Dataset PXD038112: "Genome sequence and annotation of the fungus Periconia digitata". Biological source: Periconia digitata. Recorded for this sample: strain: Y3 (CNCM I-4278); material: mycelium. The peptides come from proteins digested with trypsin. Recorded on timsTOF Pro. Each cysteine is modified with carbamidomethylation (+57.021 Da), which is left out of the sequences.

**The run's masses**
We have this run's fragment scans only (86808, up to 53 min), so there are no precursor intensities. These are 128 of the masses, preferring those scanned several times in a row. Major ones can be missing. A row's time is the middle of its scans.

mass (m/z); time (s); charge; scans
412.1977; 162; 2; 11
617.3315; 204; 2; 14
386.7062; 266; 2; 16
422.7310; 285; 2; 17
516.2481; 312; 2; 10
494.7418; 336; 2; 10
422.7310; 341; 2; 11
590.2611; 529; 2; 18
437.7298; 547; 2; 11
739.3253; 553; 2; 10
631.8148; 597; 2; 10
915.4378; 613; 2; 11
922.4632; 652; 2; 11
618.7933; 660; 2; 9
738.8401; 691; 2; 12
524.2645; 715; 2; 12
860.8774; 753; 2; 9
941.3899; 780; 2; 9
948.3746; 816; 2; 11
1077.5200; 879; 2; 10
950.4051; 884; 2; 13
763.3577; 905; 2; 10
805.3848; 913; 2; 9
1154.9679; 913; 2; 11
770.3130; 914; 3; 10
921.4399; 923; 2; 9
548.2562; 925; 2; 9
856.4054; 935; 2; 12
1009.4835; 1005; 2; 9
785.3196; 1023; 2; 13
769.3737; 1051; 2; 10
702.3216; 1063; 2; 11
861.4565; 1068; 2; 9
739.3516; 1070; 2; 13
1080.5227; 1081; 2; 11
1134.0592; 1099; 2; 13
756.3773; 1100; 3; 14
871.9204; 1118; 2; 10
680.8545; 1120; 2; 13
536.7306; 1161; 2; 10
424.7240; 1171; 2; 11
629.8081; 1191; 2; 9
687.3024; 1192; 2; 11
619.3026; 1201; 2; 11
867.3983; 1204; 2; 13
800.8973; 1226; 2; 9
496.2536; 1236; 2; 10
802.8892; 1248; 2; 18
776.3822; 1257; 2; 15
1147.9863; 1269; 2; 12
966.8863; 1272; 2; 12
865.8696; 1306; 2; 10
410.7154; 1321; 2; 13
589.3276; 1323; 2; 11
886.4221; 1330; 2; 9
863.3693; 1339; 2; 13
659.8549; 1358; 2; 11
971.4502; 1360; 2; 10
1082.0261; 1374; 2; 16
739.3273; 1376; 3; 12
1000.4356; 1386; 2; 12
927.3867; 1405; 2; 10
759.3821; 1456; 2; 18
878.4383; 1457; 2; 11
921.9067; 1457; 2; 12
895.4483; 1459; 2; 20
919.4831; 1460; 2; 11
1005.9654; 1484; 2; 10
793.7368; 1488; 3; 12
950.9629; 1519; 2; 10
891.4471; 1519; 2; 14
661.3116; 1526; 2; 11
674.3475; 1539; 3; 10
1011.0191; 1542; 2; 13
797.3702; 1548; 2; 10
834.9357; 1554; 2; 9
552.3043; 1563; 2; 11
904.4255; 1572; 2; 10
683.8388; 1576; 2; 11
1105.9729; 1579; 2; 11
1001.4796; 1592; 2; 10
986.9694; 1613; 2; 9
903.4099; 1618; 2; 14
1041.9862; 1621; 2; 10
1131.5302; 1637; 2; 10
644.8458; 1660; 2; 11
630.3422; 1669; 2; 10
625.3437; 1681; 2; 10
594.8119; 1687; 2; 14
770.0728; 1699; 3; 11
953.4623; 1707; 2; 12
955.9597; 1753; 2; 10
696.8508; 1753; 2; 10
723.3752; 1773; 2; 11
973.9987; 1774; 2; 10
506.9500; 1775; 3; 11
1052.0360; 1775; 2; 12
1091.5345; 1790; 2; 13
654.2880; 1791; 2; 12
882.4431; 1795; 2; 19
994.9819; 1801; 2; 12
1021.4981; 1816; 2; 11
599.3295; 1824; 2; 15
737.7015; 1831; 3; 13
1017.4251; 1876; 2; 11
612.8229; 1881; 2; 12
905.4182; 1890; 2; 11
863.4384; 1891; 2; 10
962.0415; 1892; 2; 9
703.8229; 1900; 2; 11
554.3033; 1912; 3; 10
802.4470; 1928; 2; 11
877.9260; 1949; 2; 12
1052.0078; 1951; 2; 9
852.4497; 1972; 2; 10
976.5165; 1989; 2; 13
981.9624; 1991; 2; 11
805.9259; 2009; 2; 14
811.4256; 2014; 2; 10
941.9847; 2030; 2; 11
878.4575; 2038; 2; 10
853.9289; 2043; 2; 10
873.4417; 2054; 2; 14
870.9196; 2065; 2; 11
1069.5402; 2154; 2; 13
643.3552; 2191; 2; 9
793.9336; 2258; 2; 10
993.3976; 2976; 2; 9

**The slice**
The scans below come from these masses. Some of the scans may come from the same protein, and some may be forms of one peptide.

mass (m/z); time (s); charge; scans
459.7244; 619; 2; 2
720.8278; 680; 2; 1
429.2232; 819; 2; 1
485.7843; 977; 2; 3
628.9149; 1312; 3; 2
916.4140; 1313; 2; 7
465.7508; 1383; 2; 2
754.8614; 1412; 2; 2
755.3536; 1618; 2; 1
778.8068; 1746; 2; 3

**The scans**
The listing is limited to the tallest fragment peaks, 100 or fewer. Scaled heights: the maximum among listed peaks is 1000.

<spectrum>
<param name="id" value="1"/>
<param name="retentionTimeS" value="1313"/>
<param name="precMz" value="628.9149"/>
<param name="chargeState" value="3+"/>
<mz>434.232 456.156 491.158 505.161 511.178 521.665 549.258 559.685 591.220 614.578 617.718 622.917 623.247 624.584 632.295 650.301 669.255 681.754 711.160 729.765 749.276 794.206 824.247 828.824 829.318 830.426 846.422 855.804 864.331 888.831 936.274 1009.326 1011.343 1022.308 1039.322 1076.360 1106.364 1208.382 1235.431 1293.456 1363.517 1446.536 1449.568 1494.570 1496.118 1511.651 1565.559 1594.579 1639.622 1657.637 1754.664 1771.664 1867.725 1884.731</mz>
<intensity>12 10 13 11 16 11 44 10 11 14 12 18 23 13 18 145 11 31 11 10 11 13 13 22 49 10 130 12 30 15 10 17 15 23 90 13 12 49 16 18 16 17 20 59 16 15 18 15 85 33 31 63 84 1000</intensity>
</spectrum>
Candidate sequences:
- LDYSYQSEPVTDTASR with an iron(III) ion in place of three protons (+52.911 Da); the site is not settled (0.40)
Peaks accounted for: 434.232 -> y4, 549.258 -> y5, 591.220 -> y15+++, 622.917 -> prec-H2O+++, 623.247 -> prec-NH3+++, 632.295 -> y6-H2O, 650.301 -> y6, 828.824 -> y14++, 846.422 -> y8, 1011.343 -> y9-NH3, 1022.308 -> b8-NH3, 1039.322 -> b8, 1235.431 -> b10, 1639.622 -> y14-NH3, 1754.664 -> y15-NH3, 1771.664 -> y15, 1884.731 -> prec

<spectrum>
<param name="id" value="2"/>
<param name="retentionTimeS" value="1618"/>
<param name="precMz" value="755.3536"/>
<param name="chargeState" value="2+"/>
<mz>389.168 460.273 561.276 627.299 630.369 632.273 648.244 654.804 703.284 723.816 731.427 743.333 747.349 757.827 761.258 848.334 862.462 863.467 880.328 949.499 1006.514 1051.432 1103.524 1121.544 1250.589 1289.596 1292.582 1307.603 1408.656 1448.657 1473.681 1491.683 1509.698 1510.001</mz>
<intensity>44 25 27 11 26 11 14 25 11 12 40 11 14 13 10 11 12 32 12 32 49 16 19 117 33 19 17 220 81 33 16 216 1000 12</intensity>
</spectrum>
Candidate sequences:
- TTGEN[+0.9840]GSMTGLAELK (0.99)
Peaks accounted for: 389.168 -> b4, 460.273 -> y4, 561.276 -> y11++, 648.244 -> b7, 731.427 -> y7, 862.462 -> y8, 880.328 -> b9, 949.499 -> y9, 1006.514 -> y10, 1103.524 -> y11-H2O, 1121.544 -> y11, 1250.589 -> y12, 1289.596 -> y13-H2O, 1307.603 -> y13, 1408.656 -> y14, 1509.698 -> prec

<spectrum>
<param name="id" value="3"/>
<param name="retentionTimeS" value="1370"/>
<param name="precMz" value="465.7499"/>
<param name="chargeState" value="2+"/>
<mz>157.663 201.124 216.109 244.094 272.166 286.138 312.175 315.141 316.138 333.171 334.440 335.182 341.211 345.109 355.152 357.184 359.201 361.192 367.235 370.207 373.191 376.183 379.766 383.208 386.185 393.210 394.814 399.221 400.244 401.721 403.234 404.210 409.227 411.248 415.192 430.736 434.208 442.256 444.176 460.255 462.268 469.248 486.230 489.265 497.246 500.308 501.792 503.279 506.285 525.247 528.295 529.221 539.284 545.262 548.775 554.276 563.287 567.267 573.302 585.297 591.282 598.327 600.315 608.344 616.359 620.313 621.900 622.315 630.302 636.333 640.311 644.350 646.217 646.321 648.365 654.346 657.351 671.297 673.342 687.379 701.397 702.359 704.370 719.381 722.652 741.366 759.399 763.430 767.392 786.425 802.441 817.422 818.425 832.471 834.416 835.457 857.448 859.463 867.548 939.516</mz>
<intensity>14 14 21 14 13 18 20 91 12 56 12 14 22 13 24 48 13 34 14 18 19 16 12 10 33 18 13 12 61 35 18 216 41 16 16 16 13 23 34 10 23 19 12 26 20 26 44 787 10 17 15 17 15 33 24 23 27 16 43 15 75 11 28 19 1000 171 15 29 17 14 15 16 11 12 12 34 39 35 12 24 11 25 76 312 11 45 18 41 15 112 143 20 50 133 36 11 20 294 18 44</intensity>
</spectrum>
Candidate sequences:
- AGWLVADAK (0.99)
Peaks accounted for: 201.124 -> y2-NH3, 286.138 -> VAD internal, 315.141 -> b3, 333.171 -> y3, 393.210 -> y7-NH3++, 399.221 -> LVAD internal, 401.721 -> y7++, 404.210 -> y4, 503.279 -> y5, 598.327 -> b6, 616.359 -> y6, 802.441 -> y7, 859.463 -> y8

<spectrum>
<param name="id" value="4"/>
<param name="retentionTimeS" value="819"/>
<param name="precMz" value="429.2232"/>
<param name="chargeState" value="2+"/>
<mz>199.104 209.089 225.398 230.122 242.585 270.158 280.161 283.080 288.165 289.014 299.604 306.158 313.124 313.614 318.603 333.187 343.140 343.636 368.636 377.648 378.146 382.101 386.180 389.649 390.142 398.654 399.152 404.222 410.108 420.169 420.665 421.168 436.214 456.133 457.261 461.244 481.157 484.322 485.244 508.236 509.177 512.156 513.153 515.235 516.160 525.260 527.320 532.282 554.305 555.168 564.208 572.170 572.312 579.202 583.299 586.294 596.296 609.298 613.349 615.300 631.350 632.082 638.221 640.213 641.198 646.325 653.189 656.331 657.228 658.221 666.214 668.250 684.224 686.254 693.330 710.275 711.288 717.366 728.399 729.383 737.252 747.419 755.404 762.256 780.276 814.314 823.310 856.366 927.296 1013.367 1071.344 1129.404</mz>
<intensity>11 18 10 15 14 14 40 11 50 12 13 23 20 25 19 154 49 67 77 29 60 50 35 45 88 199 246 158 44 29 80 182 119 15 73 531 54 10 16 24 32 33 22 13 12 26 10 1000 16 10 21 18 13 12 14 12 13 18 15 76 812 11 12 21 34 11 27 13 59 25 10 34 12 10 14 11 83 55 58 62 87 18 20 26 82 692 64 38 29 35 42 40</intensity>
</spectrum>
Candidate sequences:
- EPVAGAWK (0.98)
Peaks accounted for: 199.104 -> a2, 209.089 -> b2-H2O, 333.187 -> y2, 386.180 -> AGAW internal, 404.222 -> y3, 436.214 -> b5-H2O, 461.244 -> y4, 525.260 -> b6, 532.282 -> y5, 631.350 -> y6, 693.330 -> b7-H2O, 728.399 -> y7

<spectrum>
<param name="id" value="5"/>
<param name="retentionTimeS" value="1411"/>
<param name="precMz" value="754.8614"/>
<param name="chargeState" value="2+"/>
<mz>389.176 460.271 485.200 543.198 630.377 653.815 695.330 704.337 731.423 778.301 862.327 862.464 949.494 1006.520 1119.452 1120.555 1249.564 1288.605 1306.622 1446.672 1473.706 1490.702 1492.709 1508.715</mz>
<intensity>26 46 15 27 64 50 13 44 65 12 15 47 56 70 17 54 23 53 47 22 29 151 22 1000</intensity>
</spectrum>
Relative to scan 2, this peptide measures about 0.98 Da lighter. Recurring here: that scan's y4, y7, y8, y9 and y10. Moved by the same mass: scan 2's y11 to 1120.555, y13 to 1306.622.
Candidate sequences:
- TTGENGSMTGLAELK (0.99)
Peaks accounted for: 460.271 -> y4, 485.200 -> b5-H2O, 543.198 -> b6-NH3, 630.377 -> y6, 653.815 -> y13++, 695.330 -> y14-H2O++, 704.337 -> y14++, 731.423 -> y7, 778.301 -> b8, 862.464 -> y8, 949.494 -> y9, 1006.520 -> y10, 1120.555 -> y11, 1288.605 -> y13-H2O, 1306.622 -> y13, 1508.715 -> prec

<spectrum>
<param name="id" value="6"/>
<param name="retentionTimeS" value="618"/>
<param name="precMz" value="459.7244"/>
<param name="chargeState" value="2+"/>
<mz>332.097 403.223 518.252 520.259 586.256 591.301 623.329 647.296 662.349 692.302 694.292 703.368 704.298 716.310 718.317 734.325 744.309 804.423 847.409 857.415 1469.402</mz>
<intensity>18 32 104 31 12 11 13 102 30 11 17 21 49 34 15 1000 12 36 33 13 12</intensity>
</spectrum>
Candidate sequences:
- AISEDVER (0.99)
Peaks accounted for: 403.223 -> y3, 518.252 -> y4, 647.296 -> y5, 716.310 -> y6-H2O, 734.325 -> y6, 847.409 -> y7

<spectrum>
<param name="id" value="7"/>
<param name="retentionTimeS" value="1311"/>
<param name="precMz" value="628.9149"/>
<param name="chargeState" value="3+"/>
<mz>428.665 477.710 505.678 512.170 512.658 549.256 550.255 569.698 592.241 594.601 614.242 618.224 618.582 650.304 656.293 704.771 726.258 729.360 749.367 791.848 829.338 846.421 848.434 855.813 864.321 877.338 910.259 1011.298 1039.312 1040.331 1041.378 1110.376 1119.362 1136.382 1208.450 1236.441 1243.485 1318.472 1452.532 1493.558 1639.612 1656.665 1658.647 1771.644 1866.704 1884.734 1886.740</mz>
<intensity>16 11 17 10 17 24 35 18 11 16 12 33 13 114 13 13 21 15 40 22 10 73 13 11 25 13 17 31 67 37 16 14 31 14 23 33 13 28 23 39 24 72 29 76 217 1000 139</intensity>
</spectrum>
Candidate sequences:
- LDYSYQSEPVTDTASR with an iron(III) ion in place of three protons (+52.911 Da); the site is not settled (0.90)
Peaks accounted for: 505.678 -> y9-H2O++, 549.256 -> y5, 650.304 -> y6, 749.367 -> y7, 846.421 -> y8, 1039.312 -> b8, 1136.382 -> b9, 1243.485 -> y11, 1318.472 -> b11-H2O, 1493.558 -> y13, 1639.612 -> y14-NH3, 1771.644 -> y15, 1884.734 -> prec

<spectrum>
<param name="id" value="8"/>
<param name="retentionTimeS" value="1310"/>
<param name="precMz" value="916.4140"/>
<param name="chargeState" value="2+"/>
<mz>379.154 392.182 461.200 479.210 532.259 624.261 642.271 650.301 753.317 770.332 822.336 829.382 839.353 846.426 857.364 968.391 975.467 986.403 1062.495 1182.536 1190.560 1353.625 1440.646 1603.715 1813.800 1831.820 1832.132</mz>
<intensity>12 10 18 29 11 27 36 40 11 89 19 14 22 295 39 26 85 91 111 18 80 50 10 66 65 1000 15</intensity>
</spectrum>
Against scan 7, this peptide measures about 52.91 Da lighter. Recurring here: that scan's y6 and y8. Shifted by that mass: that scan's b8 to 986.403, y11 to 1190.560, y13 to 1440.646.
Candidate sequences:
- LDYSYQSEPVTDTASR (0.99)
Peaks accounted for: 392.182 -> b3, 461.200 -> b4-H2O, 479.210 -> b4, 624.261 -> b5-H2O, 642.271 -> b5, 650.301 -> y6, 753.317 -> b6-NH3, 770.332 -> b6, 839.353 -> b7-H2O, 846.426 -> y8, 857.364 -> b7, 968.391 -> b8-H2O, 975.467 -> y9, 986.403 -> b8, 1062.495 -> y10, 1182.536 -> b10, 1190.560 -> y11, 1353.625 -> y12, 1440.646 -> y13, 1603.715 -> y14, 1831.820 -> prec

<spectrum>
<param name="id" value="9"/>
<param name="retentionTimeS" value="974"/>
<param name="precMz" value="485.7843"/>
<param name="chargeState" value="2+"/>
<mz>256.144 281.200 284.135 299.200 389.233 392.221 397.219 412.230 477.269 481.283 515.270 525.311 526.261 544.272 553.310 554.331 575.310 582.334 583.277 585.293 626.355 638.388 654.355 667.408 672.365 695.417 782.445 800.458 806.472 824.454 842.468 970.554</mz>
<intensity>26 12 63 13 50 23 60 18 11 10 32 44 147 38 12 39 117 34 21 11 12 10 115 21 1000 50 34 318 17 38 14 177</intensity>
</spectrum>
Candidate sequences:
- GLKPWLEK (0.99)
Peaks accounted for: 256.144 -> PW-CO internal, 284.135 -> PW internal, 389.233 -> y3, 392.221 -> y6-NH3++, 397.219 -> PWL internal, 412.230 -> KPW internal, 477.269 -> prec-NH3++, 525.311 -> LKPW internal, 526.261 -> PWLE internal, 575.310 -> y4, 582.334 -> b5, 654.355 -> y5-H2O, 672.365 -> y5, 695.417 -> b6, 782.445 -> y6-H2O, 800.458 -> y6, 824.454 -> b7

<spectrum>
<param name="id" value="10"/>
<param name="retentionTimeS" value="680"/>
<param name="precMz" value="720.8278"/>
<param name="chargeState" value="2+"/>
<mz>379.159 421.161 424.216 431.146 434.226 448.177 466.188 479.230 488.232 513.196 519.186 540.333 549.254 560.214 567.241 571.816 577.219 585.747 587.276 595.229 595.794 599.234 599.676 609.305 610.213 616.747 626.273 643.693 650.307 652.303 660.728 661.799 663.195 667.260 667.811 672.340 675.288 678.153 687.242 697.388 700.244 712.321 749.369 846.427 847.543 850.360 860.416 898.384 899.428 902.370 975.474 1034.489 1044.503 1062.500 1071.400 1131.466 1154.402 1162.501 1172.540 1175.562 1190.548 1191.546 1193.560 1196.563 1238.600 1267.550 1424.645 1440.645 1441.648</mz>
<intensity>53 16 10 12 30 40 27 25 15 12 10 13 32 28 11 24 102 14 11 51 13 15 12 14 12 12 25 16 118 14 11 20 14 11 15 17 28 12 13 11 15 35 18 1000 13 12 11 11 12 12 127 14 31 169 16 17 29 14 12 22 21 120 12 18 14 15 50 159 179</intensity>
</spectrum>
Against scan 8, this peptide measures about 391.17 Da lighter. Recurring here: that scan's y6, y8, y9, y10 and y11. Moved by the same mass: scan 8's b6 to 379.159 (b3 here), b7 to 466.188 (b4 here), b8 to 595.229 (b5 here).
Candidate sequences:
- SYQSEPVTDTASR (0.99)
Peaks accounted for: 379.159 -> b3, 434.226 -> y4, 448.177 -> b4-H2O, 466.188 -> b4, 479.230 -> y9-H2O++, 488.232 -> y9++, 549.254 -> y5, 577.219 -> b5-H2O, 587.276 -> y11-NH3++, 595.229 -> b5, 595.794 -> y11++, 650.307 -> y6, 712.321 -> prec-NH3++, 749.369 -> y7, 846.427 -> y8, 975.474 -> y9, 1044.503 -> y10-H2O, 1062.500 -> y10, 1162.501 -> b11-NH3, 1172.540 -> y11-H2O, 1190.548 -> y11, 1440.645 -> prec, 1441.648 -> prec M+1

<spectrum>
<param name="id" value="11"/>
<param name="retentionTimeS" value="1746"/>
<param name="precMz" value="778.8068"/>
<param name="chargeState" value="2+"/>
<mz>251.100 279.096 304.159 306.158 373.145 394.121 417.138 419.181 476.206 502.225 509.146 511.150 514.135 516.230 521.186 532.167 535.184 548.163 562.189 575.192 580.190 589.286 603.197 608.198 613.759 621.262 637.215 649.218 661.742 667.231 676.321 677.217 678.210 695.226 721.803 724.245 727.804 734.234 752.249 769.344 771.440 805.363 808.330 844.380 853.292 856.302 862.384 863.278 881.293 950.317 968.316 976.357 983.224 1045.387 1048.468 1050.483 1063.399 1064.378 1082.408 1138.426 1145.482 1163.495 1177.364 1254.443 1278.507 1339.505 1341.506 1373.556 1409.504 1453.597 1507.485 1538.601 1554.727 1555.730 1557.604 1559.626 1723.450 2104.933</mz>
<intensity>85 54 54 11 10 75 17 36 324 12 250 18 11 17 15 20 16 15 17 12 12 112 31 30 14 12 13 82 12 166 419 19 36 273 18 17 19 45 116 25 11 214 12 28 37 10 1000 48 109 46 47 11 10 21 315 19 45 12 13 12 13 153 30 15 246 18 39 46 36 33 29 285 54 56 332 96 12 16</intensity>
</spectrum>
Candidate sequences:
- DYDDWGESIGDER (0.99)
Peaks accounted for: 251.100 -> a2, 279.096 -> b2, 304.159 -> y2, 373.145 -> WGE internal, 394.121 -> b3, 417.138 -> DDW internal, 419.181 -> y3, 476.206 -> y4, 509.146 -> b4, 516.230 -> y9-NH3++, 589.286 -> y5, 667.231 -> a5, 676.321 -> y6, 677.217 -> b5-H2O, 695.226 -> b5, 734.234 -> b6-H2O, 752.249 -> b6, 805.363 -> y7, 844.380 -> y8-H2O, 853.292 -> a7, 862.384 -> y8, 863.278 -> b7-H2O, 881.293 -> b7, 950.317 -> b8-H2O, 968.316 -> b8, 1048.468 -> y9, 1063.399 -> b9-H2O, 1138.426 -> b10, 1145.482 -> y10-H2O, 1163.495 -> y10, 1278.507 -> y11

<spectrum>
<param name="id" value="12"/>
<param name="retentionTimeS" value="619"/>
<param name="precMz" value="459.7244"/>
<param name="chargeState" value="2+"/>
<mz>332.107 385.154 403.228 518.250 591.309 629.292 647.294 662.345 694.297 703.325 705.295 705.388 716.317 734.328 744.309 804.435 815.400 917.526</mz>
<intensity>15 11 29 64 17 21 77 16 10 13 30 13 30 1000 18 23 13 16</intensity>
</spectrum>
The same precursor as scan 6 and at about the same time. Recurring here: scan 6's y3, y4, y5 and y6.
Candidate sequences:
- AISEDVER (0.99)
Peaks accounted for: 332.107 -> SED internal, 403.228 -> y3, 518.250 -> y4, 629.292 -> y5-H2O, 647.294 -> y5, 716.317 -> y6-H2O, 734.328 -> y6

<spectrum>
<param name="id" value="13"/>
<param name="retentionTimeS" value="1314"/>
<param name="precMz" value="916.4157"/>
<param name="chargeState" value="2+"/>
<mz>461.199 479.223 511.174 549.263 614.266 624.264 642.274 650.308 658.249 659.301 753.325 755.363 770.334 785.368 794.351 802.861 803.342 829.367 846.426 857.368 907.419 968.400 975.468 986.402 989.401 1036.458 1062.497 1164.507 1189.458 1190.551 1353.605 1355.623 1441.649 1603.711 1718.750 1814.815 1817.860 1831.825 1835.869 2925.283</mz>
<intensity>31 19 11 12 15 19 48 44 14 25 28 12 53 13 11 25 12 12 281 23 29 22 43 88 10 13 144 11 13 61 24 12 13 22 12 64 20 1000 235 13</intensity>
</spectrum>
Same precursor as scan 8 and at about the same time. Shared peaks include that scan's b8, y6, y8, y9, y10, y11, y12 and y14.
Candidate sequences:
- LDYSYQSEPVTDTASR (0.99)
Peaks accounted for: 461.199 -> b4-H2O, 549.263 -> y5, 624.264 -> b5-H2O, 642.274 -> b5, 650.308 -> y6, 770.334 -> b6, 829.367 -> a7, 846.426 -> y8, 857.368 -> b7, 907.419 -> prec-H2O++, 968.400 -> b8-H2O, 975.468 -> y9, 986.402 -> b8, 1062.497 -> y10, 1164.507 -> b10-H2O, 1190.551 -> y11, 1353.605 -> y12, 1603.711 -> y14, 1718.750 -> y15, 1831.825 -> prec

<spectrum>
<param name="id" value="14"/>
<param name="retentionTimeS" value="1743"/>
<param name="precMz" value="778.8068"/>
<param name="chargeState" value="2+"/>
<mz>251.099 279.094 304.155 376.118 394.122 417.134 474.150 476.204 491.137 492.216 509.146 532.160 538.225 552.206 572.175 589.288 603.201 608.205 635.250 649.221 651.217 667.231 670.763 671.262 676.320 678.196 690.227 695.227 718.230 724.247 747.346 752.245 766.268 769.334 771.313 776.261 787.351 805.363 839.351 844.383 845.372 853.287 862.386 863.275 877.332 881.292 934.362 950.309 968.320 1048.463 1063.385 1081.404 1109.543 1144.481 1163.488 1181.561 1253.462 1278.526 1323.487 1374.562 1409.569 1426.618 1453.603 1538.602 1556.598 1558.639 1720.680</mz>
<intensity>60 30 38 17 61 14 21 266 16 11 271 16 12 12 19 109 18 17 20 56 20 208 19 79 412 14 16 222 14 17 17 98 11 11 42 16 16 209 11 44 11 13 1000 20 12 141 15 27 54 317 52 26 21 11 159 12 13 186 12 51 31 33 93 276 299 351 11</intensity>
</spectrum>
Same precursor as scan 11 and at about the same time. Recurring here: scan 11's y4, y5, y6, y7, y8, y9, y10 and y11.
Candidate sequences:
- DYDDWGESIGDER (0.99)
Peaks accounted for: 251.099 -> a2, 279.094 -> b2, 304.155 -> y2, 394.122 -> b3, 476.204 -> y4, 491.137 -> b4-H2O, 509.146 -> b4, 589.288 -> y5, 667.231 -> a5, 676.320 -> y6, 695.227 -> b5, 724.247 -> a6, 752.245 -> b6, 787.351 -> y7-H2O, 805.363 -> y7, 844.383 -> y8-H2O, 862.386 -> y8, 863.275 -> b7-H2O, 881.292 -> b7, 950.309 -> b8-H2O, 968.320 -> b8, 1048.463 -> y9, 1063.385 -> b9-H2O, 1081.404 -> b9, 1163.488 -> y10, 1253.462 -> b11, 1278.526 -> y11, 1556.598 -> prec

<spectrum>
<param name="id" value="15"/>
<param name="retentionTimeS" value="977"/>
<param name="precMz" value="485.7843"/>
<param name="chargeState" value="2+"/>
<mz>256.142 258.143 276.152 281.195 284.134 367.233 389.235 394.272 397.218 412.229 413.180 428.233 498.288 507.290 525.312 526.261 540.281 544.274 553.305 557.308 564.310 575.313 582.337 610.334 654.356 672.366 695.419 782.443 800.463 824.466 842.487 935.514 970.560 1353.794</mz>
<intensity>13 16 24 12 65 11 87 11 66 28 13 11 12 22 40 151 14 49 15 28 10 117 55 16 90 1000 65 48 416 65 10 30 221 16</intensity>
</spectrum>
Same precursor as scan 9 and at about the same time. Recurring here: that scan's b5, b6, b7, y3, y4, y5 and y6.
Candidate sequences:
- GLKPWLEK (0.99)
Peaks accounted for: 258.143 -> y2-H2O, 276.152 -> y2, 281.195 -> b3-H2O, 389.235 -> y3, 397.218 -> PWL internal, 412.229 -> KPW internal, 525.312 -> LKPW internal, 526.261 -> PWLE internal, 557.308 -> y4-H2O, 575.313 -> y4, 582.337 -> b5, 654.356 -> y5-H2O, 672.366 -> y5, 695.419 -> b6, 782.443 -> y6-H2O, 800.463 -> y6, 824.466 -> b7, 970.560 -> prec

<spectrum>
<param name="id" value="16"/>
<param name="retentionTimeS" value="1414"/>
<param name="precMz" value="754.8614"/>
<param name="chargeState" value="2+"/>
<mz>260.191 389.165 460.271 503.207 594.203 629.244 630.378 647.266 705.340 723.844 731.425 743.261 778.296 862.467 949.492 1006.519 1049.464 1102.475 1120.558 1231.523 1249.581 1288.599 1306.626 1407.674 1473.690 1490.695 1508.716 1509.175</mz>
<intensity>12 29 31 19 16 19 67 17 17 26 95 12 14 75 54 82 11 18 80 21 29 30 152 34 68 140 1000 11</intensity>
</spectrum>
The same precursor as scan 5 and at about the same time. The peaks in common include scan 5's y4, y6, y7, y8, y9, y10, y11 and y13.
Candidate sequences:
- TTGENGSMTGLAELK (0.99)
Peaks accounted for: 389.165 -> b4, 460.271 -> y4, 503.207 -> b5, 629.244 -> b7-H2O, 630.378 -> y6, 647.266 -> b7, 731.425 -> y7, 778.296 -> b8, 862.467 -> y8, 949.492 -> y9, 1006.519 -> y10, 1102.475 -> b12-H2O, 1120.558 -> y11, 1231.523 -> b13-H2O, 1306.626 -> y13, 1407.674 -> y14, 1508.716 -> prec

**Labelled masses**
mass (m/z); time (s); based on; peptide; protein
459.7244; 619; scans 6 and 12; AISEDVER; Glucose-methanol-choline oxidoreductase N-terminal domain-containing protein (A0A9W4U8Q6)
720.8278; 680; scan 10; SYQSEPVTDTASR; Glucose-methanol-choline oxidoreductase N-terminal domain-containing protein (A0A9W4U8Q6)
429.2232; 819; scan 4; EPVAGAWK; Glucose-methanol-choline oxidoreductase N-terminal domain-containing protein (A0A9W4U8Q6)
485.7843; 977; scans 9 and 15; GLKPWLEK; Glucose-methanol-choline oxidoreductase N-terminal domain-containing protein (A0A9W4U8Q6)
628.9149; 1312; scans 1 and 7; LDYSYQSEPVTDTASR plus an iron(III) ion in place of three protons (+52.911 Da), site not determined; Glucose-methanol-choline oxidoreductase N-terminal domain-containing protein (A0A9W4U8Q6)
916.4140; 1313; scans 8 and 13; LDYSYQSEPVTDTASR; Glucose-methanol-choline oxidoreductase N-terminal domain-containing protein (A0A9W4U8Q6)
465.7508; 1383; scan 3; AGWLVADAK; Glucose-methanol-choline oxidoreductase N-terminal domain-containing protein (A0A9W4U8Q6)
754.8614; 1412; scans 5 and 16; TTGENGSMTGLAELK; Glucose-methanol-choline oxidoreductase N-terminal domain-containing protein (A0A9W4U8Q6)
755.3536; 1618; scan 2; TTGEN[+0.9840]GSMTGLAELK; Glucose-methanol-choline oxidoreductase N-terminal domain-containing protein (A0A9W4U8Q6)
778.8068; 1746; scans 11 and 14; DYDDWGESIGDER; Glucose-methanol-choline oxidoreductase N-terminal domain-containing protein (A0A9W4U8Q6)

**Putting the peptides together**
- Scans 2, 3, 4, 5, 6, 7, 8, 9, 10, 11, 12, 13, 14, 15 and 16: 8 peptides of Glucose-methanol-choline oxidoreductase N-terminal domain-containing protein (PDIGIT_LOCUS3265, A0A9W4U8Q6). These scans cover residues 62-77, 96-117, 122-129, 138-145, 151-158 and 165-179 of its 523 residues. Scan 1 may belong here too.